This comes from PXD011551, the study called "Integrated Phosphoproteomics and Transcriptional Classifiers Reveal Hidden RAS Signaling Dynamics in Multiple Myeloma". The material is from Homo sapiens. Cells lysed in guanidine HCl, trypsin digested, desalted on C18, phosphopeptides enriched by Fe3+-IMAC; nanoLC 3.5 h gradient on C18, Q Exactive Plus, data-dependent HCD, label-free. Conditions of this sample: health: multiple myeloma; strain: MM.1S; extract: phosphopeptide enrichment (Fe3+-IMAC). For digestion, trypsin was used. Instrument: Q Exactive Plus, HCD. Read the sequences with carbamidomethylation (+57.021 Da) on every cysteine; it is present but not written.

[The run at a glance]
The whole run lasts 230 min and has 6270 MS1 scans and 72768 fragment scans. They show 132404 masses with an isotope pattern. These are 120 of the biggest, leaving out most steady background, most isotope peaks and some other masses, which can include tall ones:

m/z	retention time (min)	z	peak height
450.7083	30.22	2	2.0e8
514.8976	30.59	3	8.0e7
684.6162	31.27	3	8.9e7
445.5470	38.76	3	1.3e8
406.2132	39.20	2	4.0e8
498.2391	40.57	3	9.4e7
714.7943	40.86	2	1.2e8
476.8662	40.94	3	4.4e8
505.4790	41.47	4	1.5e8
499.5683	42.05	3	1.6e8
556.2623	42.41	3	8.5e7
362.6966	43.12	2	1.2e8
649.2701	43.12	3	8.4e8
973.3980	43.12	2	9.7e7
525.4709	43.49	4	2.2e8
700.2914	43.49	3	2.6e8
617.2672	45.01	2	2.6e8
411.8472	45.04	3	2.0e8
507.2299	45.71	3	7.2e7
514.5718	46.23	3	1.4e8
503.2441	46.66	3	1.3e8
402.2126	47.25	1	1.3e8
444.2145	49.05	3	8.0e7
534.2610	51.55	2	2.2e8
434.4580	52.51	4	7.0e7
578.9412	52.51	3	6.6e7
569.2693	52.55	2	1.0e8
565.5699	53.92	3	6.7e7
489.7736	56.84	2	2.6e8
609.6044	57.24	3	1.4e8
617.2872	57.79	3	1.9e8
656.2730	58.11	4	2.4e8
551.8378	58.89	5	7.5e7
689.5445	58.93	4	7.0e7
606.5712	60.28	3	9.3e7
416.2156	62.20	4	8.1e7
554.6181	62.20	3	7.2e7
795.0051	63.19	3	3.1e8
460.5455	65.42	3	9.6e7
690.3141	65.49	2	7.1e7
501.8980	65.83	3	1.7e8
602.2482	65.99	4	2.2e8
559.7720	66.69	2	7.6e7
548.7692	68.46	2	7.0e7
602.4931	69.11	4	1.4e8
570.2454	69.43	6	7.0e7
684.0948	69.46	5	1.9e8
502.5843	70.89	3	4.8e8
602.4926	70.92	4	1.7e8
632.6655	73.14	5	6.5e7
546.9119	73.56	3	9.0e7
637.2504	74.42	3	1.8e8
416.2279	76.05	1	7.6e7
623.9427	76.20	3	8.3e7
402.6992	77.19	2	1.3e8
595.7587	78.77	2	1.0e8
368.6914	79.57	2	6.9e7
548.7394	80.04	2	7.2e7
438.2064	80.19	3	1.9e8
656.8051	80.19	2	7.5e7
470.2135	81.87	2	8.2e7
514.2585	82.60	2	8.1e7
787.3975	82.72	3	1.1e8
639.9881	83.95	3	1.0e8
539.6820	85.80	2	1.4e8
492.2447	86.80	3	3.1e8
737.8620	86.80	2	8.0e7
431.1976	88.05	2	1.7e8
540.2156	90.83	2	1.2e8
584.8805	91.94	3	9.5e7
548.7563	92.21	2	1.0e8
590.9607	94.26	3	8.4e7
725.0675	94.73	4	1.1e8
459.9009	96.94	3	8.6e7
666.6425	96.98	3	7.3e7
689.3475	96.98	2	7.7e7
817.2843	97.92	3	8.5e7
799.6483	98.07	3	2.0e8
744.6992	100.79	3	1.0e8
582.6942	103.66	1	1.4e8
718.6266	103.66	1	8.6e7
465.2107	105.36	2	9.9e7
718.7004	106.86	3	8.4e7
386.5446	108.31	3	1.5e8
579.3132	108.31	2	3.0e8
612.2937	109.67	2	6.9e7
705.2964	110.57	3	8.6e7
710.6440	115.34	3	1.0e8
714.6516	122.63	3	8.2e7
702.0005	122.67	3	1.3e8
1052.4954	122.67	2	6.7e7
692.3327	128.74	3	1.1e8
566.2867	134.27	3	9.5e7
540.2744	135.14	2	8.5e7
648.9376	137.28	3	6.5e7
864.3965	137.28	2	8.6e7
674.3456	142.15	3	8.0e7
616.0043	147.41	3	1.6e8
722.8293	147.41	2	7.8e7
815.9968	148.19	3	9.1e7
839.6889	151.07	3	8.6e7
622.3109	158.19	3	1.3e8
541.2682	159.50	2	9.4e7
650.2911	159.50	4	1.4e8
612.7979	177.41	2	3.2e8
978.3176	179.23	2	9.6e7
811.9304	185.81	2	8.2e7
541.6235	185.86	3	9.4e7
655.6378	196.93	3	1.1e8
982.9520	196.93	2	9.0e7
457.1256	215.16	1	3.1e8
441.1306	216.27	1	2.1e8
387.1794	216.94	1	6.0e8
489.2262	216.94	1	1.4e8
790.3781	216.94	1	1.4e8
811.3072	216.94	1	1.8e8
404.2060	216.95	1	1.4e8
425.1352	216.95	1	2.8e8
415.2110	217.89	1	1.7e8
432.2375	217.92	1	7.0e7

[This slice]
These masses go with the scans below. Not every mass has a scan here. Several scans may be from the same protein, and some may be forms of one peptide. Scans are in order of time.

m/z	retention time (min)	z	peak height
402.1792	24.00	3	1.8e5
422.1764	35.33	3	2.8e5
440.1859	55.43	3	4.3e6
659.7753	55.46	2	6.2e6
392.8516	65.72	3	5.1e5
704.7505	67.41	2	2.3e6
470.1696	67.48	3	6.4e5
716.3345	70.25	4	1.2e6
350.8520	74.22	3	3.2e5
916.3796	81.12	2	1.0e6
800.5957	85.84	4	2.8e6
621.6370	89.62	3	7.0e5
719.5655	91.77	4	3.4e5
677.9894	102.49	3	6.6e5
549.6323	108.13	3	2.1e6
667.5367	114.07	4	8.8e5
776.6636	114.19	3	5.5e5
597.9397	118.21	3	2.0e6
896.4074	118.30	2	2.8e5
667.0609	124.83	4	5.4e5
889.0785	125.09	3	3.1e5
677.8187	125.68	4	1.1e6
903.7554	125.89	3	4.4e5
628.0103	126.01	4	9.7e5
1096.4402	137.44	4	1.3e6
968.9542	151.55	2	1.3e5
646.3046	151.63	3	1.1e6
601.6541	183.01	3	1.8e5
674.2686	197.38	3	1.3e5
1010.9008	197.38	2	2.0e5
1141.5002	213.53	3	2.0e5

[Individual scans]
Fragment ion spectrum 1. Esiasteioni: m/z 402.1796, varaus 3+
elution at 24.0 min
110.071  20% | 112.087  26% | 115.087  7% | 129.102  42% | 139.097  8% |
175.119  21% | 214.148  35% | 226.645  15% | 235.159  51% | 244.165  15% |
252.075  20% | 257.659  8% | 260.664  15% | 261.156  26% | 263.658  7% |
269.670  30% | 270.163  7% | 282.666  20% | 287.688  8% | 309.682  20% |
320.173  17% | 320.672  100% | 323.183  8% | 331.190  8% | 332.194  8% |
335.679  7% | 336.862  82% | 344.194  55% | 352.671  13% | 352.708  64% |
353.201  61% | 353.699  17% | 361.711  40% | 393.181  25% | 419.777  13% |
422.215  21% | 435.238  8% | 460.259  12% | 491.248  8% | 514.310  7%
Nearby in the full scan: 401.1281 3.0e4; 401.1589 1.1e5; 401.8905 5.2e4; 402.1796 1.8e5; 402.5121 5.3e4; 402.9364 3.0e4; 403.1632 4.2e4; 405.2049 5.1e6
Peak identities: none made
Proposed sequence: no reliable match

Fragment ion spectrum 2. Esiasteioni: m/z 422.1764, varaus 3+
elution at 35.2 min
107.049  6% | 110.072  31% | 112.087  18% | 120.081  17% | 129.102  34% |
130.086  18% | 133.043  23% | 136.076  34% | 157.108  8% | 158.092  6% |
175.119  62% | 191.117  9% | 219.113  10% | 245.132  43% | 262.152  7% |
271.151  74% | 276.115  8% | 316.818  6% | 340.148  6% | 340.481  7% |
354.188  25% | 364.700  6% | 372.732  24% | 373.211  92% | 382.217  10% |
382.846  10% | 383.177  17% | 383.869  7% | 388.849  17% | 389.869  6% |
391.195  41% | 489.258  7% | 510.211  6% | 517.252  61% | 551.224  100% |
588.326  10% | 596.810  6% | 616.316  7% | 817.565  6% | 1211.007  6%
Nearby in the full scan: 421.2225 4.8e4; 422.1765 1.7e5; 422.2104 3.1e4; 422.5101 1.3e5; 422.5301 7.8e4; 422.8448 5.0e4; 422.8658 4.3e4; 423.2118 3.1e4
Peak identities: 175.12: y1, 391.20: y3, 551.22: y4, 276.12: y4²⁺, 271.15: b2, 157.11: y1-H2O, 158.09: y1-NH3, 354.19: b3-H3PO4, 517.25: b4-H3PO4, 616.32: b5-H3PO4, 112.09: immonium R-NH3, 133.04: immonium C(cam), 136.08: immonium Y
Proposed sequence: RNT[Phospho]YVCSER (near certain, 99%)
From: MAP/microtubule affinity-regulating kinase 3 (MARK3, P27448)

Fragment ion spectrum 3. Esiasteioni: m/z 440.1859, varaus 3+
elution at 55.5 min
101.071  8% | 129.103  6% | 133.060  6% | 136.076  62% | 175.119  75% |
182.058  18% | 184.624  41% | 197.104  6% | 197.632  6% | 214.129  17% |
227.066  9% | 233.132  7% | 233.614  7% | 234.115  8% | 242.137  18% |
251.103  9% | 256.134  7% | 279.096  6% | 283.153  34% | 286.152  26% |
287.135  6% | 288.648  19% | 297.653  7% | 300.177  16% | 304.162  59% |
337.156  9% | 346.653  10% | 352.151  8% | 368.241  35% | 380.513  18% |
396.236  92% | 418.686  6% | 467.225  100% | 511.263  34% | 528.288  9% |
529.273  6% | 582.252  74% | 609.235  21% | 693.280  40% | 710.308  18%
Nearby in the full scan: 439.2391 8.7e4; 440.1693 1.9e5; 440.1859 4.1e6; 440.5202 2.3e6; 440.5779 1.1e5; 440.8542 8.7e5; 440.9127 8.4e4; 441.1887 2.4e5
Peak identities: 175.12: y1, 304.16: y2, 467.23: y3, 234.12: y3²⁺, 582.25: y4, 710.31: y5, 214.13: b2, 609.24: b5, 286.15: y2-H2O, 287.14: y2-NH3, 693.28: y5-NH3, 346.65: y5-H2O²⁺, 197.10: b2-NH3, 283.15: b3-H3PO4, 396.24: b4-H3PO4, 511.26: b5-H3PO4, 256.13: b5-H3PO4²⁺, 251.10: int(DY-CO), 279.10: int(DY), 101.07: immonium Q, 136.08: immonium Y
Proposed sequence: GRS[Phospho]IDQDYER (near certain, 99%)
From: Tight junction protein 2 (TJP2, Q9UDY2)

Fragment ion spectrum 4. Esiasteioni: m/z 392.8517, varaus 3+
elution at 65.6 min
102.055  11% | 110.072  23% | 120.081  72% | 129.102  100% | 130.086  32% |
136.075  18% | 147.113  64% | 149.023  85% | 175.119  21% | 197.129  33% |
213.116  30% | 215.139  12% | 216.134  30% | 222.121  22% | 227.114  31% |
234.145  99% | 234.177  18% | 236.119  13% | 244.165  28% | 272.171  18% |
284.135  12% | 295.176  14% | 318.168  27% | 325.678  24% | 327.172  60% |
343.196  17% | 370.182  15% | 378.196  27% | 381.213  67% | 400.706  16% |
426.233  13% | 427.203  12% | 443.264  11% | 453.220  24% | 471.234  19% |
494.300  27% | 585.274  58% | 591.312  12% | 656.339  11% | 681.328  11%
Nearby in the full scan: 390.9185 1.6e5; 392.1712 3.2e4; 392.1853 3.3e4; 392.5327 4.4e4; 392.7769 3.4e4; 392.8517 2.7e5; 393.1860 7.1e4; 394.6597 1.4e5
Peak identities: 147.11: y1, 234.15: y2, 381.21: y3, 494.30: y4, 129.10: y1-H2O, 130.09: y1-NH3, 216.13: y2-H2O, 591.31: y5-NH3, 227.11: b2-NH3, 284.14: b3-NH3, 370.18: b4-H3PO4, 471.23: b5-H3PO4, 236.12: b5-H3PO4²⁺, 585.27: b6-H3PO4, 120.08: immonium F
Proposed sequence: SRGS[Phospho]TNLFSK (likely, 75%) or S[Phospho]RGSTNLFSK (long shot, 15%) or SRGST[Phospho]NLFSK (long shot, 10%)
Too few site-determining ions to place the modification firmly.
From: MAP/microtubule affinity-regulating kinase 3 (MARK3, P27448)

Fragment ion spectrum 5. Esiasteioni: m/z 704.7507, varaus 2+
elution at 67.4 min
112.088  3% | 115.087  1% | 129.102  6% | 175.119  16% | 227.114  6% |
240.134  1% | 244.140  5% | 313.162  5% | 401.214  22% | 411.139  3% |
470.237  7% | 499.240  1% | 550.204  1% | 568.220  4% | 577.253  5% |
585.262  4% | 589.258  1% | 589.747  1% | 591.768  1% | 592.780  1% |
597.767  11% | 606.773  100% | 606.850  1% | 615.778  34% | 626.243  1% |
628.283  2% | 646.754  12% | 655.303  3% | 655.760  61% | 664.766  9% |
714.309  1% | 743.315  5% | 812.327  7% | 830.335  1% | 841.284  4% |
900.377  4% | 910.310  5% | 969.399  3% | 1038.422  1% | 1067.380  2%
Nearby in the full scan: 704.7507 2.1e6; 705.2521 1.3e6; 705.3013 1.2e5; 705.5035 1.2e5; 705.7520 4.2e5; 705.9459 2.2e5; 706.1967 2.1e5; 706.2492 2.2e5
Peak identities: 175.12: y1, 401.21: y3, 244.14: b2, 411.14: b3, 841.28: b6, 470.24: y4-H3PO4, 550.20: y4-H2O, 585.26: y5-H3PO4, 714.31: y6-H3PO4, 900.38: y7-H3PO4, 1067.38: y8-H3PO4, 227.11: b2-NH3, 313.16: b3-H3PO4, 499.24: b4-H3PO4, 628.28: b5-H3PO4, 743.32: b6-H3PO4, 910.31: b7-H3PO4, 655.76: p-H3PO4²⁺, 112.09: immonium R-NH3
Proposed sequence: SRS[Phospho]WEDS[Phospho]PER (near certain, 99%)
From: Tight junction protein 2 (TJP2, Q9UDY2)

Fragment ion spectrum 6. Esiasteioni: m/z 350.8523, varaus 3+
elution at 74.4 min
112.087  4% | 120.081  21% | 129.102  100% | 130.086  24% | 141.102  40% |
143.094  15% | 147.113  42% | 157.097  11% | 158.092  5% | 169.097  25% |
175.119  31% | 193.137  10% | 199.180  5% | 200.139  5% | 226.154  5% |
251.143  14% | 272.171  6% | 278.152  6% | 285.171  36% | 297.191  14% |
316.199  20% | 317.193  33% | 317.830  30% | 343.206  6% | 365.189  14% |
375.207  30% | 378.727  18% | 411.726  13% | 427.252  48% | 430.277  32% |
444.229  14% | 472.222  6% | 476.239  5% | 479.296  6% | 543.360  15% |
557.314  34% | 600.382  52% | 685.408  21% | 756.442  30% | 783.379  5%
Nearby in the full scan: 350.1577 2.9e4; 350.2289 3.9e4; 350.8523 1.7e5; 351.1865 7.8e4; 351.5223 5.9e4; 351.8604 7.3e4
Peak identities: 147.11: y1, 278.15: y2, 375.21: y3, 783.38: y6, 476.24: y8²⁺, 317.83: y8³⁺, 129.10: y1-H2O, 130.09: y1-NH3, 444.23: y4-H3PO4, 557.31: y5-H3PO4, 685.41: y6-H3PO4, 343.21: y6-H3PO4²⁺, 756.44: y7-H3PO4, 378.73: y7-H3PO4²⁺, 427.25: y8-H3PO4²⁺, 297.19: int(PAK)
Proposed sequence: VPAKLS[Phospho]PMK (near certain, 99%)
From: Nuclear pore complex protein Nup214 (NUP214, P35658)

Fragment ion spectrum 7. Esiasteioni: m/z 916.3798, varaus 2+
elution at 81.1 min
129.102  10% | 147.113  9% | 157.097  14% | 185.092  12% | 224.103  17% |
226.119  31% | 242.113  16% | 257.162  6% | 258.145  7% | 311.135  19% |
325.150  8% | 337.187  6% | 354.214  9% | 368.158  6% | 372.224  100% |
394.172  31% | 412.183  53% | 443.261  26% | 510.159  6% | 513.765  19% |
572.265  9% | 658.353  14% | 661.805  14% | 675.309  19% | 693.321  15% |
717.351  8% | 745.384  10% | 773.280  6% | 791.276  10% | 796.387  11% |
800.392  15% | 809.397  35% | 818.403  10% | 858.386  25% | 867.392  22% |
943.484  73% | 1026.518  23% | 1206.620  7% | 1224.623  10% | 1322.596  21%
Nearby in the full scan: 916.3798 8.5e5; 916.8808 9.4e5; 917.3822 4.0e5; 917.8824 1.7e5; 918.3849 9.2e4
Peak identities: 147.11: y1, 372.22: y3, 443.26: y4, 658.35: y6, 745.38: y7, 943.48: y9, 1322.60: y12, 661.81: y12²⁺, 185.09: b2, 242.11: b3, 510.16: b5, 129.10: y1-H2O, 257.16: y2-H2O, 258.15: y2-NH3, 354.21: y3-H2O, 1026.52: y10-H3PO4, 513.77: y10-H3PO4²⁺, 1224.62: y12-H3PO4, 224.10: b3-H2O, 311.14: b4-H3PO4, 412.18: b5-H3PO4, 157.10: a2, 867.39: p-H3PO4²⁺, 226.12: int(PQ), 572.27: int(PTSSQA)
Proposed sequence: SPGS[Phospho]TPTT[Phospho]PTSSQAPQK (likely, 80%) or SPGST[Phospho]PTT[Phospho]PTSSQAPQK (long shot, 15%)
Too few site-determining ions to place the modification firmly.
From: Nuclear pore complex protein Nup214 (NUP214, P35658)

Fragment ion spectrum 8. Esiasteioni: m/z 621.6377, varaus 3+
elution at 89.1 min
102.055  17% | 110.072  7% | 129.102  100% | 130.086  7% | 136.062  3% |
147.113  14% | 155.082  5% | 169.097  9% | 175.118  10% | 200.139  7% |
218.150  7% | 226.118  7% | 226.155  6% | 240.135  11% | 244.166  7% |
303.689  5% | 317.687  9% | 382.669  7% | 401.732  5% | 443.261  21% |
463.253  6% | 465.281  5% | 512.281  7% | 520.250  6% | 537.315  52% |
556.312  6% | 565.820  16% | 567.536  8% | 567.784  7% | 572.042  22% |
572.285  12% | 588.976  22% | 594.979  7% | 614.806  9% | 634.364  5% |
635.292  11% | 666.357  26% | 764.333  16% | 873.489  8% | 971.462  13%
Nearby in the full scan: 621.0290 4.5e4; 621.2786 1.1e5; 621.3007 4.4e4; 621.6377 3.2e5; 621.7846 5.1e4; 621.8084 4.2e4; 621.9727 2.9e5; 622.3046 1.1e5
Peak identities: 147.11: y1, 218.15: y2, 443.26: y4, 764.33: y7, 382.67: y7²⁺, 614.81: y12²⁺, 635.29: b5, 971.46: b9, 129.10: y1-H2O, 130.09: y1-NH3, 200.14: y2-H2O, 512.28: y5-H3PO4, 666.36: y7-H3PO4, 565.82: y12-H3PO4²⁺, 537.32: b5-H3PO4, 634.36: b6-H3PO4, 317.69: b6-H3PO4²⁺, 401.73: b8-H3PO4²⁺, 873.49: b9-H3PO4, 588.98: p-H3PO4³⁺, 155.08: int(PG), 169.10: int(PA), 226.12: int(PQ), 226.16: int(KP), 240.14: int(PAA), 465.28: int(PPAAK)
Proposed sequence: SPRIT[Phospho]PPAAKPGS[Phospho]PQAK (toss-up, 50%) or S[Phospho]PRITPPAAKPGS[Phospho]PQAK (toss-up, 45%)
Too few site-determining ions to place the modification firmly.
From: Nuclear pore complex protein Nup214 (NUP214, P35658)

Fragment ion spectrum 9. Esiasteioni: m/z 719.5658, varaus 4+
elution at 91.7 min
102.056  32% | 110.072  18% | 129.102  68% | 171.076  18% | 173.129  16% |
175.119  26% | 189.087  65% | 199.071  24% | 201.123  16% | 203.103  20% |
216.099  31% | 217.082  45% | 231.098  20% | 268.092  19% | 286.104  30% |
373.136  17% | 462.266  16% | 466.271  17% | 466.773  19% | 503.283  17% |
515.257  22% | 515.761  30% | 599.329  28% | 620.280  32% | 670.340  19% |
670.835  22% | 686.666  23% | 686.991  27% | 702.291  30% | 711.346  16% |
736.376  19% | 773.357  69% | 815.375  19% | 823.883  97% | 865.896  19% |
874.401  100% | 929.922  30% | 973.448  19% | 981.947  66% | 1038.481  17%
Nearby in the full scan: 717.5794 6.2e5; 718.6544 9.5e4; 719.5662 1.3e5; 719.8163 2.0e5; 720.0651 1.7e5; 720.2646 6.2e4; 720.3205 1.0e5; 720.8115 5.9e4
Peak identities: 175.12: y1, 462.27: y4, 599.33: y5, 736.38: y6, 773.36: y13²⁺, 823.88: y14²⁺, 874.40: y15²⁺, 981.95: y17²⁺, 1038.48: y18²⁺, 217.08: b2, 865.90: y15-NH3²⁺, 929.92: y16-NH3²⁺, 973.45: y17-NH3²⁺, 199.07: b2-H2O, 286.10: b3-H3PO4, 373.14: b4-H3PO4, 702.29: b7-H3PO4, 815.38: b8-H3PO4, 189.09: a2, 173.13: int(SL-CO), 201.12: int(SL), 203.10: int(TT), 216.10: int(SQ), 102.06: immonium E, 110.07: immonium H
Proposed sequence: SES[Phospho]SESLLSQTTGNSNHYHHHVTSR (toss-up, 55%) or SESSES[Phospho]LLSQTTGNSNHYHHHVTSR (long shot, 20%) or SESS[Phospho]ESLLSQTTGNSNHYHHHVTSR (long shot, 20%)
Too few site-determining ions to place the modification firmly.
From: Mdm2-binding protein (MTBP, Q96DY7)

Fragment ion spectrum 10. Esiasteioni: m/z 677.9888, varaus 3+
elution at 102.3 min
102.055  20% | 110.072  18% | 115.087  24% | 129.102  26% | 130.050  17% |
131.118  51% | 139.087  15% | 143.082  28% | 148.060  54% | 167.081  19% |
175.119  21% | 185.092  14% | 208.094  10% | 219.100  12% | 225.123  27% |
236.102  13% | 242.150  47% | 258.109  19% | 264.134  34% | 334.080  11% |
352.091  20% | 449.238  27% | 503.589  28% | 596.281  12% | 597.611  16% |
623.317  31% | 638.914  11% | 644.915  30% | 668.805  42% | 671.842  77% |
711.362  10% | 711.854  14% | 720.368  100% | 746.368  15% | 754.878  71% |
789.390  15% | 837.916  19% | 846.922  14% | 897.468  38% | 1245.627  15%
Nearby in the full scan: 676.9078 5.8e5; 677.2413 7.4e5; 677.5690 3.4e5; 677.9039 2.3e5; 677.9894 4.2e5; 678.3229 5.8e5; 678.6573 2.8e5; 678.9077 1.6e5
Peak identities: 175.12: y1, 897.47: y7, 449.24: y7²⁺, 1245.63: y10, 623.32: y10²⁺, 671.84: y11²⁺, 720.37: y12²⁺, 597.61: y15³⁺, 242.15: b2, 711.85: y12-NH3²⁺, 754.88: y13-H3PO4²⁺, 846.92: y15-H3PO4²⁺, 225.12: b2-NH3, 167.08: int(PS-H2O), 185.09: int(PS), 334.08: int(PSS[Phospho]-H2O), 352.09: int(PSS[Phospho]), 110.07: immonium H
Proposed sequence: IQPSS[Phospho]PPPNHPNNHLFR (very likely, 90%)
From: Serine/threonine-protein kinase SIK3 (SIK3, Q9Y2K2)

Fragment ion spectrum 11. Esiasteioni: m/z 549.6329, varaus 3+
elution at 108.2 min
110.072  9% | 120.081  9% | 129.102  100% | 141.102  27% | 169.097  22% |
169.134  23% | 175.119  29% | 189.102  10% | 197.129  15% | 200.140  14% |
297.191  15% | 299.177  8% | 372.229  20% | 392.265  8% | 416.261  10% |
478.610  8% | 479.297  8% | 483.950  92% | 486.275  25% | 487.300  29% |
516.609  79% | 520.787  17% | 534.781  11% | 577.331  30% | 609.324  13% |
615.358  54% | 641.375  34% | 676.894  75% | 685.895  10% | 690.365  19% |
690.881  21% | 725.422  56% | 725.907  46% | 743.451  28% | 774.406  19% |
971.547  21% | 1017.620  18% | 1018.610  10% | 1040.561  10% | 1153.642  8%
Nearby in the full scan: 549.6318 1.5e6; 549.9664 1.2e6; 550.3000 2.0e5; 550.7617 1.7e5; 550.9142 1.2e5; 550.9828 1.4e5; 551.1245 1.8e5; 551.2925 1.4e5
Relative to scan 6, the neutral mass is about 596.34 Da heavier. Moved by the same mass, divided by the ion's charge: scan 6's y1 to 743.45 (y6 here), y3 to 971.55 (y8 here), y8²⁺ to 774.41 (y13²⁺ here), y8³⁺ to 516.61 (y13³⁺ here).
Peak identities: 175.12: y1, 416.26: y3, 487.30: y4, 615.36: y5, 743.45: y6, 372.23: y6²⁺, 971.55: y8, 486.28: y8²⁺, 690.37: y11²⁺, 774.41: y13²⁺, 516.61: y13³⁺, 197.13: b2, 1040.56: y9-H3PO4, 520.79: y9-H3PO4²⁺, 1153.64: y10-H3PO4, 577.33: y10-H3PO4²⁺, 641.38: y11-H3PO4²⁺, 676.89: y12-H3PO4²⁺, 725.42: y13-H3PO4²⁺, 169.13: a2, 141.10: int(PA-CO), 169.10: int(PA), 200.14: int(AK), 297.19: int(PAK)
Proposed sequence: VPAKLS[Phospho]PMKQAQLR (near certain, 99%)
From: Nuclear pore complex protein Nup214 (NUP214, P35658)

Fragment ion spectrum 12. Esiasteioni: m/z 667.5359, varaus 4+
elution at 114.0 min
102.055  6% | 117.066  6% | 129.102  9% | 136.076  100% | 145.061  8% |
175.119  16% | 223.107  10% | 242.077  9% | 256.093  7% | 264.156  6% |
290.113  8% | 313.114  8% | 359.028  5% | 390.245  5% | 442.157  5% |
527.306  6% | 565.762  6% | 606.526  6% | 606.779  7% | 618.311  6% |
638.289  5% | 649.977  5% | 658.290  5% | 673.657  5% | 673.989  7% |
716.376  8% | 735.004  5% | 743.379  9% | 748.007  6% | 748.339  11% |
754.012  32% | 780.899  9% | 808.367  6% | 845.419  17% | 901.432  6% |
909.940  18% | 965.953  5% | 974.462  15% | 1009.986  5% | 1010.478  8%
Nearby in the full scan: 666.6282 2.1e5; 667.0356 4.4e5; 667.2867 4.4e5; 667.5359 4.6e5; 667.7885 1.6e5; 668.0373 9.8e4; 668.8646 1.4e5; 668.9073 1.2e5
Peak identities: 175.12: y1, 390.25: y3, 527.31: y4, 264.16: y4²⁺, 743.38: y6, 716.38: y11²⁺, 780.90: y12²⁺, 845.42: y13²⁺, 909.94: y14²⁺, 974.46: y15²⁺, 649.98: y15³⁺, 1009.99: y16²⁺, 673.66: y16³⁺, 145.06: b2, 901.43: y14-NH3²⁺, 965.95: y15-NH3²⁺, 290.11: b3-H2O, 117.07: a2, 102.06: immonium E, 136.08: immonium Y, 673.99: y16³⁺+i
Proposed sequence: GSYGS[Phospho]DAEEEEYRQQLSEHSKR via the M+2 peak (likely, 65%) or GS[Phospho]YGSDAEEEEYRQQLSEHSKR via the M+2 peak (long shot, 20%) or GSY[Phospho]GSDAEEEEYRQQLSEHSKR via the M+2 peak (long shot, 15%)
Too few site-determining ions to place the modification firmly.
From: Tight junction protein 2 (TJP2, Q9UDY2)

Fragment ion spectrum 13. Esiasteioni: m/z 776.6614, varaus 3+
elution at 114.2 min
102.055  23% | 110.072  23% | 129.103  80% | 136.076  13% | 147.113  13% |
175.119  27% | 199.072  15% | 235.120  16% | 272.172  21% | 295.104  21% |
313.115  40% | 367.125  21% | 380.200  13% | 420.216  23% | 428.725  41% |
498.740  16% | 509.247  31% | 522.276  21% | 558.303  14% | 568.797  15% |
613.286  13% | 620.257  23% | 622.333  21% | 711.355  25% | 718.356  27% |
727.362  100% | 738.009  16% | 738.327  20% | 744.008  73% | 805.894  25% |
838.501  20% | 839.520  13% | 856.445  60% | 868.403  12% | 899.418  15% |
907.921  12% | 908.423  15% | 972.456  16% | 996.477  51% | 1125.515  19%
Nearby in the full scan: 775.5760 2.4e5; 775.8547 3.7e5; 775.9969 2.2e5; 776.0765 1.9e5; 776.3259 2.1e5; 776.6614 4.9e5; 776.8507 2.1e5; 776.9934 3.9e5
Peak identities: 175.12: y1, 509.25: y4, 622.33: y5, 380.20: y6²⁺, 856.45: y7, 428.73: y7²⁺, 420.22: y7-NH3²⁺, 613.29: b5-H3PO4, 744.01: p-H3PO4³⁺, 102.06: immonium E, 110.07: immonium H, 136.08: immonium Y
Proposed sequence: CRNS[Phospho]IASCADEQPHIGNYR (likely, 80%) or CRNSIAS[Phospho]CADEQPHIGNYR (long shot, 5%)
Too few site-determining ions to place the modification firmly.
From: MAP/microtubule affinity-regulating kinase 3 (MARK3, P27448)

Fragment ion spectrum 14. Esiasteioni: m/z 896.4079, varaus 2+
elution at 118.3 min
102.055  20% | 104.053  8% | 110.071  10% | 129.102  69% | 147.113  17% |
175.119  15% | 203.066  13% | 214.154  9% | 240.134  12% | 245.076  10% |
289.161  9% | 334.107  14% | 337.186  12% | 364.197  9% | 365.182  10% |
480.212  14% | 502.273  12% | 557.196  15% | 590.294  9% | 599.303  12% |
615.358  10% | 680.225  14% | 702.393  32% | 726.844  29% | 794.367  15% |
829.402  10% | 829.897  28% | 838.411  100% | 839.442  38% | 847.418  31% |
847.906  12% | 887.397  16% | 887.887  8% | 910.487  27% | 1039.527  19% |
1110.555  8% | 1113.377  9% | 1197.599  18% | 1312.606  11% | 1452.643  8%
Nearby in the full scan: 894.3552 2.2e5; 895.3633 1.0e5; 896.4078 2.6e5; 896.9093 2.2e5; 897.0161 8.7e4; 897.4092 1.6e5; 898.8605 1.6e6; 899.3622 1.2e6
Peak identities: 175.12: y1, 289.16: y2, 502.27: y4, 615.36: y5, 702.39: y6, 839.44: y7, 910.49: y8, 1039.53: y9, 1110.56: y10, 1197.60: y11, 599.30: y11²⁺, 590.29: y11-H2O²⁺, 726.84: y14-H3PO4²⁺, 214.15: a2, 847.42: p-H3PO4²⁺, 887.40: p-H2O²⁺, 887.89: p-NH3²⁺, 203.07: int(DS), 102.06: immonium E, 110.07: immonium H
Proposed sequence: QLS[Phospho]ADSAEAHSLNVNR (near certain, 99%)
From: Serine/threonine-protein kinase SIK3 (SIK3, Q9Y2K2)

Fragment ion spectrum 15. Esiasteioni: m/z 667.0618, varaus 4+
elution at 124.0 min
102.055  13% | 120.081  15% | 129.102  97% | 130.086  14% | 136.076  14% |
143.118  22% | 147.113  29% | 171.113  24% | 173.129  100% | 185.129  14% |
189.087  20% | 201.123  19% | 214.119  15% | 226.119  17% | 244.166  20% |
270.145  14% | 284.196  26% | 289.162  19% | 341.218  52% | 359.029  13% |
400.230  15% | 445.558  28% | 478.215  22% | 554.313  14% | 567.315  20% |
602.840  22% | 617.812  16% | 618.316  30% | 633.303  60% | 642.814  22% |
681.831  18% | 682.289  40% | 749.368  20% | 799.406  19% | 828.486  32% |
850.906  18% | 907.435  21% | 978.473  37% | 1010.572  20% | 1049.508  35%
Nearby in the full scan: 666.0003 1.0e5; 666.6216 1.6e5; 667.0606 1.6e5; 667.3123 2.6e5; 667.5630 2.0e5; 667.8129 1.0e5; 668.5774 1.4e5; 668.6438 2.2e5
Peak identities: 147.11: y1, 244.17: y2, 341.22: y3, 171.11: y3²⁺, 567.32: y5, 1010.57: y9, 554.31: y10²⁺, 602.84: y11²⁺, 129.10: y1-H2O, 130.09: y1-NH3, 682.29: b12-H3PO4²⁺, 102.06: immonium E, 120.08: immonium F
Proposed sequence: RAASS[Phospho]DQLRDNS[Phospho]PPPAFKPEPPK (toss-up, 45%) or RAAS[Phospho]SDQLRDNS[Phospho]PPPAFKPEPPK (long shot, 35%) or RAAS[Phospho]S[Phospho]DQLRDNSPPPAFKPEPPK (long shot, 10%)
Too few site-determining ions to place the modification firmly.
From: Tight junction protein 2 (TJP2, Q9UDY2)

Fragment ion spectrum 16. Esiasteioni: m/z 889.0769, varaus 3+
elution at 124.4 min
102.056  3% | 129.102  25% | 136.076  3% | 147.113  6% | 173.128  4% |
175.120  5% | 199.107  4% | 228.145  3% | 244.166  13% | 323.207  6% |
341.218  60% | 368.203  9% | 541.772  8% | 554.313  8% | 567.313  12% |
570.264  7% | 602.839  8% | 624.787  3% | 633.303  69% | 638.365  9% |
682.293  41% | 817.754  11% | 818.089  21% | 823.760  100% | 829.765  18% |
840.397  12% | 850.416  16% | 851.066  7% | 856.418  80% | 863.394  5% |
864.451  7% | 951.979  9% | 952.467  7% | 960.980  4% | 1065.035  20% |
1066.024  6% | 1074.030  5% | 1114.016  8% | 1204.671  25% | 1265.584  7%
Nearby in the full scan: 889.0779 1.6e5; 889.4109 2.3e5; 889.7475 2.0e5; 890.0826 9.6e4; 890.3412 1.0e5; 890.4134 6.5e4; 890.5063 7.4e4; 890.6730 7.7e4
Peak identities: 147.11: y1, 244.17: y2, 341.22: y3, 567.31: y5, 554.31: y10²⁺, 1204.67: y11, 602.84: y11²⁺, 228.15: b2, 129.10: y1-H2O, 323.21: y3-H2O, 368.20: b4-H3PO4, 570.26: b6-H3PO4, 541.77: b10-H3PO4²⁺, 682.29: b12-H3PO4²⁺, 863.39: b16-H3PO4²⁺, 1114.02: b20-H3PO4²⁺, 856.42: p-H3PO4³⁺, 638.37: int(PPPAFK), 102.06: immonium E
Proposed sequence: RAAS[Phospho]SDQLRDNS[Phospho]PPPAFKPEPPK (likely, 70%) or RAASS[Phospho]DQLRDNS[Phospho]PPPAFKPEPPK (long shot, 30%)
Too few site-determining ions to place the modification firmly.
From: Tight junction protein 2 (TJP2, Q9UDY2)

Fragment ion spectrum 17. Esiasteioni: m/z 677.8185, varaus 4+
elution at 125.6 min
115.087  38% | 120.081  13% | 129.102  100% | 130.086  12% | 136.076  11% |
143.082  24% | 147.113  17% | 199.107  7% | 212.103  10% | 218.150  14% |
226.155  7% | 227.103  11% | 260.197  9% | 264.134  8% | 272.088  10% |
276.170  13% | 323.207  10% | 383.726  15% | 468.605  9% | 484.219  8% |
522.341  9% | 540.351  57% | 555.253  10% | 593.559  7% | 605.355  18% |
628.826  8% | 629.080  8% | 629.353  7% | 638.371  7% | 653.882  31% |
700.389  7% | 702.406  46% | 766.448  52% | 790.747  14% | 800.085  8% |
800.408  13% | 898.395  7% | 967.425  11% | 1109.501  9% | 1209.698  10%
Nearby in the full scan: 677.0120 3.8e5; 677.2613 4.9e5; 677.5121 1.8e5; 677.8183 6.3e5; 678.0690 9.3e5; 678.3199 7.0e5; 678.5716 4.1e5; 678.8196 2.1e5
Peak identities: 147.11: y1, 218.15: y2, 540.35: y5, 766.45: y7, 383.73: y7²⁺, 1209.70: y11, 605.36: y11²⁺, 653.88: y12²⁺, 702.41: y13²⁺, 468.61: y13³⁺, 143.08: b2, 129.10: y1-H2O, 130.09: y1-NH3, 212.10: b3-H3PO4, 115.09: a2, 199.11: int(PE-CO), 226.16: int(KP), 227.10: int(PE), 276.17: int(FK), 323.21: int(PPK), 638.37: int(PPPAFK), 120.08: immonium F
Proposed sequence: AAS[Phospho]SDQLRDNS[Phospho]PPPAFKPEPPKAK (toss-up, 50%) or AASS[Phospho]DQLRDNS[Phospho]PPPAFKPEPPKAK (long shot, 25%) or AAS[Phospho]S[Phospho]DQLRDNSPPPAFKPEPPKAK (long shot, 15%)
Too few site-determining ions to place the modification firmly.
From: Tight junction protein 2 (TJP2, Q9UDY2)

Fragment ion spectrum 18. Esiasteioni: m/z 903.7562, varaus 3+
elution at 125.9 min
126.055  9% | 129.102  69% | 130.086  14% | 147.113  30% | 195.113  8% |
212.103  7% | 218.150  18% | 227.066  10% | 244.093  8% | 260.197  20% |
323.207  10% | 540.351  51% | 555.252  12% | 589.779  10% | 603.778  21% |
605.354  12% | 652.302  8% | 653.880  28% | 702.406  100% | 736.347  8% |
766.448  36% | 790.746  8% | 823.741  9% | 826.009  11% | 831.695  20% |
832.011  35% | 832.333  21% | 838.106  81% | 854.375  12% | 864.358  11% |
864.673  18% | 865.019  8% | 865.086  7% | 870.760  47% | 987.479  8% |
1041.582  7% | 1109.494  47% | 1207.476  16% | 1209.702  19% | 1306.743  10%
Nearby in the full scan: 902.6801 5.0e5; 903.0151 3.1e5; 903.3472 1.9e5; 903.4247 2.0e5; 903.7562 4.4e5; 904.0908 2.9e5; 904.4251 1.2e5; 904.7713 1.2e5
Peak identities: 147.11: y1, 218.15: y2, 540.35: y5, 766.45: y7, 1209.70: y11, 605.35: y11²⁺, 1306.74: y12, 653.88: y12²⁺, 702.41: y13²⁺, 129.10: y1-H2O, 130.09: y1-NH3, 212.10: b3-H3PO4, 1207.48: b11-H3PO4, 870.76: p-H3PO4³⁺, 195.11: int(PP), 244.09: int(DQ), 323.21: int(PPK)
Proposed sequence: AAS[Phospho]SDQLRDNS[Phospho]PPPAFKPEPPKAK via the M+1 peak (toss-up, 45%) or AASS[Phospho]DQLRDNS[Phospho]PPPAFKPEPPKAK via the M+1 peak (long shot, 30%) or AAS[Phospho]S[Phospho]DQLRDNSPPPAFKPEPPKAK via the M+1 peak (long shot, 15%)
Too few site-determining ions to place the modification firmly.
From: Tight junction protein 2 (TJP2, Q9UDY2)

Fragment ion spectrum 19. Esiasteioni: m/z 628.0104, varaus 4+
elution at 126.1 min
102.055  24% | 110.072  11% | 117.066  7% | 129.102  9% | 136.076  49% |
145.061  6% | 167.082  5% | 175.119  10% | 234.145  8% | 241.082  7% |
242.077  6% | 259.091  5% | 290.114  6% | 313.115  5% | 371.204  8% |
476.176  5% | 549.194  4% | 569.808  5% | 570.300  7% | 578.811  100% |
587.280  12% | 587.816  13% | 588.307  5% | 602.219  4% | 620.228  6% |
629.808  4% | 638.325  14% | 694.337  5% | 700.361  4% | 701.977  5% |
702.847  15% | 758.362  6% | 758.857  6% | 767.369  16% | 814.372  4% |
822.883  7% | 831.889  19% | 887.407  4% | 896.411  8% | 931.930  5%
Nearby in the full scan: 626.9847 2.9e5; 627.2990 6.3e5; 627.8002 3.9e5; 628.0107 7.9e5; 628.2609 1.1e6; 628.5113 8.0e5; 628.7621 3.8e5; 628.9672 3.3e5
Peak identities: 234.15: y2, 371.20: y3, 587.28: y5, 700.36: y6, 638.33: y10²⁺, 702.85: y11²⁺, 767.37: y12²⁺, 831.89: y13²⁺, 896.41: y14²⁺, 931.93: y15²⁺, 145.06: b2, 129.10: y1-H2O, 629.81: y10-NH3²⁺, 694.34: y11-NH3²⁺, 758.36: y12-H2O²⁺, 758.86: y12-NH3²⁺, 822.88: y13-H2O²⁺, 887.41: y14-H2O²⁺, 290.11: b3-H2O, 549.19: b6-H3PO4, 620.23: b7-H3PO4, 117.07: a2, 241.08: int(EE-H2O), 259.09: int(EE), 102.06: immonium E, 110.07: immonium H, 136.08: immonium Y
Proposed sequence: GSYGS[Phospho]DAEEEEYRQQLSEHSK (likely, 80%) or GS[Phospho]YGSDAEEEEYRQQLSEHSK (long shot, 20%)
Too few site-determining ions to place the modification firmly.
From: Tight junction protein 2 (TJP2, Q9UDY2)

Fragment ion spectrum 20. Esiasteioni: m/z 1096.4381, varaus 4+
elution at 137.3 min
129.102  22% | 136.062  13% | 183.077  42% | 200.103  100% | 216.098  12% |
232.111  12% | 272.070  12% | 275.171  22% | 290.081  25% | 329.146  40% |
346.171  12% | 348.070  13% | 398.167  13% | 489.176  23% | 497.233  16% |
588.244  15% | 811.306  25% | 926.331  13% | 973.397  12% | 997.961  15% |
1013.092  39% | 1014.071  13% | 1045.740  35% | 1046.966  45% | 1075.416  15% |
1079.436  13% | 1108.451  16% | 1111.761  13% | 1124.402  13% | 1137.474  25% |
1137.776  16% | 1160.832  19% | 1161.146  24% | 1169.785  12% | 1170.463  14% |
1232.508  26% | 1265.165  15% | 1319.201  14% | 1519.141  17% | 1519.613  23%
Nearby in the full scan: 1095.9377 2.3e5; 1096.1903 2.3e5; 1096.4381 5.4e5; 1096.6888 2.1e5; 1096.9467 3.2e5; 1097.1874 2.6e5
Peak identities: 275.17: y3, 811.31: y7, 926.33: y8, 1124.40: y19²⁺, 200.10: b2, 329.15: b3, 489.18: b4, 588.24: b5, 129.10: y1-H2O, 1075.42: y19-H3PO4²⁺, 1519.61: y27-H3PO4²⁺, 183.08: b2-NH3
Proposed sequence: AQECVSQASSPTPPHGYAHQ[Deamidated]PALMHS[Phospho]ESMEEDCSCEGAK via the M+1 peak (long shot, 20%) or AQECVSQASSPTPPHGYAHQPALMHSES[Phospho]MEEDCSCEGAK via the M+2 peak (long shot, 20%) or AQECVSQASSPTPPHGYAHQPALMHS[Phospho]ESMEEDCSCEGAK via the M+2 peak (long shot, 10%) or AQECVSQ[Deamidated]ASSPTPPHGYAHQPALMHS[Phospho]ESMEEDCSCEGAK via the M+1 peak (long shot, 5%) or other (toss-up, 45%)
From: Serine/threonine-protein kinase SIK3 (SIK3, Q9Y2K2), if the peptide is right

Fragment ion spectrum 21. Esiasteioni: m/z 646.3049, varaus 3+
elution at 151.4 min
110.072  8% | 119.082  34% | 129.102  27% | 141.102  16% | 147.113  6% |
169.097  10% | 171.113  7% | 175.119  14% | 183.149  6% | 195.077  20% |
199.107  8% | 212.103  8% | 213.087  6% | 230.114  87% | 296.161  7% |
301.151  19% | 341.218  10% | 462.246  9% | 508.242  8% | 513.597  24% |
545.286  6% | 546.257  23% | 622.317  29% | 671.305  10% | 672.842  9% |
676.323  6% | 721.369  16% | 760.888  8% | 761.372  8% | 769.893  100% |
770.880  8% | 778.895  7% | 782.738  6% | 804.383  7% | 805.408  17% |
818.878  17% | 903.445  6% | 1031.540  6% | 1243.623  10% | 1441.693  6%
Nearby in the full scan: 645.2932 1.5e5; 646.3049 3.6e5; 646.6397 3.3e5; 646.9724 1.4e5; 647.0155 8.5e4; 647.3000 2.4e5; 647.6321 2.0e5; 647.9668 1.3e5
Peak identities: 175.12: y1, 462.25: y3, 671.31: y10²⁺, 818.88: y13²⁺, 546.26: y13³⁺, 230.11: b2, 301.15: b3, 545.29: y4-H3PO4, 804.38: y6-H3PO4, 903.45: y7-H3PO4, 1031.54: y8-H3PO4, 1243.62: y10-H3PO4, 622.32: y10-H3PO4²⁺, 672.84: y11-H3PO4²⁺, 721.37: y12-H3PO4²⁺, 769.89: y13-H3PO4²⁺, 805.41: y14-H3PO4²⁺, 212.10: b2-H2O, 213.09: b2-NH3, 141.10: int(AP-CO), 169.10: int(AP), 171.11: int(PT-CO), 199.11: int(PT), 296.16: int(PPT), 508.24: int(PPTPD)
Proposed sequence: TQAPPTPDKVQMT[Phospho]WTR (very likely, 95%)
From: Solute carrier family 12 member 7 (SLC12A7, Q9Y666)

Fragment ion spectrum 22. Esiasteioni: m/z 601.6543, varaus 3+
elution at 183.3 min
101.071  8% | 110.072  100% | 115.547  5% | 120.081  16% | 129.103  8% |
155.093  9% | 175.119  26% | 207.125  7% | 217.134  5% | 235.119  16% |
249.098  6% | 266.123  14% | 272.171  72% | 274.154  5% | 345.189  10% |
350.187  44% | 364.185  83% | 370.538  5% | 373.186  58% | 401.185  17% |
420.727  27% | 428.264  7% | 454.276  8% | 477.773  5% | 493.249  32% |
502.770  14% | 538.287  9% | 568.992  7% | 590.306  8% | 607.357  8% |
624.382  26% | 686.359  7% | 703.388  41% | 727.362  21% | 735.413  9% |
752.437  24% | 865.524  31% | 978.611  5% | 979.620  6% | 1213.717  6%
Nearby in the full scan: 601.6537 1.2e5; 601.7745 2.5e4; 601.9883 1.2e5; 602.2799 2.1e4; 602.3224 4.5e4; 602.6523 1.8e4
Peak identities: 175.12: y1, 272.17: y2, 266.12: b2, 493.25: b4, 590.31: b5, 727.36: b6, 364.19: b6²⁺, 420.73: b7²⁺, 454.28: y4-H3PO4, 624.38: y6-H3PO4, 752.44: y7-H3PO4, 865.52: y8-H3PO4, 978.61: y9-H3PO4, 249.10: b2-NH3, 568.99: p-H3PO4³⁺, 207.13: int(PH-CO), 235.12: int(PH), 101.07: immonium Q, 110.07: immonium H, 979.62: y9-H3PO4+i
Proposed sequence: HQQVPHILQGLLS[Phospho]PR (near certain, 99%)
From: Serine/threonine-protein kinase SIK3 (SIK3, Q9Y2K2)

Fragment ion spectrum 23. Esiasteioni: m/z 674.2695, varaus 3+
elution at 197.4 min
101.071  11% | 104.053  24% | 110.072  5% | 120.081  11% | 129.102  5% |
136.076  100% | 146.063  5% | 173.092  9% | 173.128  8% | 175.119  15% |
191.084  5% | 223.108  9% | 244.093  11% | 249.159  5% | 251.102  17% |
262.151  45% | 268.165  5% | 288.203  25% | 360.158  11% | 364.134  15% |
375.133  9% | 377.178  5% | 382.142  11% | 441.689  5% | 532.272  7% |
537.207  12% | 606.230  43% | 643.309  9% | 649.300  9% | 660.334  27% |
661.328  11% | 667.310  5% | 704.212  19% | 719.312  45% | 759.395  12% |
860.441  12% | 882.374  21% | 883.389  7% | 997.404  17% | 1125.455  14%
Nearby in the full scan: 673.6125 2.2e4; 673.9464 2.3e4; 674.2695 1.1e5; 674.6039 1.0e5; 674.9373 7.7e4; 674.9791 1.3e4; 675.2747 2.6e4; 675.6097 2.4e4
Peak identities: 175.12: y1, 262.15: y2, 377.18: y3, 537.21: y4, 704.21: y5, 382.14: b3, 667.31: b6, 606.23: y5-H3PO4, 719.31: y6-H3PO4, 882.37: y7-H3PO4, 441.69: y7-H3PO4²⁺, 997.40: y8-H3PO4, 1125.46: y10-H3PO4, 364.13: b3-H2O, 649.30: b6-H2O, 191.08: a2, 173.09: int(TA), 223.11: int(SY-CO), 244.09: int(GAD), 251.10: int(SY), 375.13: int(MGAD), 104.05: immonium M, 136.08: immonium Y
Proposed sequence: MSYLTAMGADYLS[Phospho]CDSR (near certain, 99%)
From: Tight junction protein 2 (TJP2, Q9UDY2)

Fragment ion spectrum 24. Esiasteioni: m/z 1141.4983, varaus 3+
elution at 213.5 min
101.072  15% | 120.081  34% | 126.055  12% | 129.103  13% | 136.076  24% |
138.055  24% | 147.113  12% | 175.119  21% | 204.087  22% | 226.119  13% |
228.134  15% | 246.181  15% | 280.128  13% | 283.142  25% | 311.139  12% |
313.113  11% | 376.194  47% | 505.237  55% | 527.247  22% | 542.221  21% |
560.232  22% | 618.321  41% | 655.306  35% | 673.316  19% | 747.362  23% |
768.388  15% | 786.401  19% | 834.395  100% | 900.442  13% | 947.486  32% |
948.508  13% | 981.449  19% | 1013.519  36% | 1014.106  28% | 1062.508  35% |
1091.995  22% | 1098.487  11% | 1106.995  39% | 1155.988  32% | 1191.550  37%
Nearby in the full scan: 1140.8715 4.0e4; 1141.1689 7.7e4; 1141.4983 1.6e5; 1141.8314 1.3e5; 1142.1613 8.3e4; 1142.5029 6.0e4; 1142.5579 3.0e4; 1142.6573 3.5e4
Peak identities: 175.12: y1, 376.19: y3, 505.24: y4, 618.32: y5, 747.36: y6, 834.40: y7, 947.49: y8, 1062.51: y9, 1191.55: y10, 560.23: b5, 673.32: b6, 786.40: b7, 900.44: b8, 1013.52: b9, 1155.99: y20-H3PO4²⁺, 313.11: b3-H2O, 542.22: b5-H2O, 655.31: b6-H2O, 768.39: b7-H2O, 228.13: int(IN), 101.07: immonium Q
Proposed sequence: DSQQTLINIPS[Phospho]LNDSDS[Phospho]EIEDISEIESNR via the M+1 peak (toss-up, 40%) or DSQQTLINIPSLNDS[Phospho]DS[Phospho]EIEDISEIESNR via the M+1 peak (toss-up, 40%) or DSQQTLINIPS[Phospho]LNDS[Phospho]DSEIEDISEIESNR via the M+1 peak (long shot, 20%)
Too few site-determining ions to place the modification firmly.
From: Tight junction protein 2 (TJP2, Q9UDY2)

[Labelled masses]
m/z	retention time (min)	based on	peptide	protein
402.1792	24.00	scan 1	not assigned	-
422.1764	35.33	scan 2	RNT[Phospho]YVCSER	MARK3
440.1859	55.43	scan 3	GRS[Phospho]IDQDYER	TJP2
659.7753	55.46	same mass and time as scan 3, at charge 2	GRS[Phospho]IDQDYER	TJP2
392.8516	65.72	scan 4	SRGS[Phospho]TNLFSK (site uncertain)	MARK3
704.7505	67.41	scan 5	SRS[Phospho]WEDS[Phospho]PER	TJP2
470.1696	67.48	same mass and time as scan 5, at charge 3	SRS[Phospho]WEDS[Phospho]PER	TJP2
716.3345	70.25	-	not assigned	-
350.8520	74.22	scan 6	VPAKLS[Phospho]PMK	NUP214
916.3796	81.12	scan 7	SPGS[Phospho]TPTT[Phospho]PTSSQAPQK (site uncertain)	NUP214
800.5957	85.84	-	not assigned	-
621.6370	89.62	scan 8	SPRIT[Phospho]PPAAKPGS[Phospho]PQAK (site uncertain)	NUP214
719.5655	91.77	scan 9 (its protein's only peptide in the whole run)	SES[Phospho]SESLLSQTTGNSNHYHHHVTSR (site uncertain)	MTBP (rests on one peptide)
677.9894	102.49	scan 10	IQPSS[Phospho]PPPNHPNNHLFR	SIK3
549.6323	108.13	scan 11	VPAKLS[Phospho]PMKQAQLR	NUP214
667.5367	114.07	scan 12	GSYGS[Phospho]DAEEEEYRQQLSEHSKR via the M+2 peak (site uncertain)	TJP2
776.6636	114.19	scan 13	CRNS[Phospho]IASCADEQPHIGNYR (site uncertain)	MARK3
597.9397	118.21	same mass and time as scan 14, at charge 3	QLS[Phospho]ADSAEAHSLNVNR	SIK3
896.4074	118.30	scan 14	QLS[Phospho]ADSAEAHSLNVNR	SIK3
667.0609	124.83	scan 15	RAASS[Phospho]DQLRDNS[Phospho]PPPAFKPEPPK (site uncertain)	TJP2
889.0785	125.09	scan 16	RAAS[Phospho]SDQLRDNS[Phospho]PPPAFKPEPPK (site uncertain)	TJP2
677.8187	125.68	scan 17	AAS[Phospho]SDQLRDNS[Phospho]PPPAFKPEPPKAK (site uncertain)	TJP2
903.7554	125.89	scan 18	AAS[Phospho]SDQLRDNS[Phospho]PPPAFKPEPPKAK via the M+1 peak (site uncertain)	TJP2
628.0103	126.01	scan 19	GSYGS[Phospho]DAEEEEYRQQLSEHSK (site uncertain)	TJP2
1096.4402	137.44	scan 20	AQECVSQASSPTPPHGYAHQ[Deamidated]PALMHS[Phospho]ESMEEDCSCEGAK via the M+1 peak (only a guess)	SIK3, if the peptide is right
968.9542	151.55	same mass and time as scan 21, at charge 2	TQAPPTPDKVQMT[Phospho]WTR	SLC12A7
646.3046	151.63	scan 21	TQAPPTPDKVQMT[Phospho]WTR	SLC12A7
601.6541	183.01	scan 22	HQQVPHILQGLLS[Phospho]PR	SIK3
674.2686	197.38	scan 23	MSYLTAMGADYLS[Phospho]CDSR	TJP2
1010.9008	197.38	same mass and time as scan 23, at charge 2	MSYLTAMGADYLS[Phospho]CDSR	TJP2
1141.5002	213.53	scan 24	DSQQTLINIPS[Phospho]LNDSDS[Phospho]EIEDISEIESNR via the M+1 peak (site uncertain)	TJP2

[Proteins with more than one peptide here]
- Scans 2, 4 and 13: 3 peptides of MAP/microtubule affinity-regulating kinase 3 (MARK3, P27448). These scans cover residues 39-57, 505-513 and 598-607 of its 753 residues.
- Scans 3, 5, 12, 15, 16, 17, 18, 19, 23 and 24: 8 peptides of Tight junction protein 2 (TJP2, Q9UDY2). These scans cover residues 168-177, 242-251, 384-412, 901-917, 975-999 and 1155-1176 of its 1190 residues.
- Scans 6, 7, 8 and 11: 4 peptides of Nuclear pore complex protein Nup214 (NUP214, P35658). These scans cover residues 430-446, 666-682 and 935-948 of its 2090 residues.
- Scans 10, 14 and 22: 3 peptides of Serine/threonine-protein kinase SIK3 (SIK3, Q9Y2K2). These scans cover residues 727-743, 864-879 and 962-976 of its 1321 residues. Scan 20 may belong here too.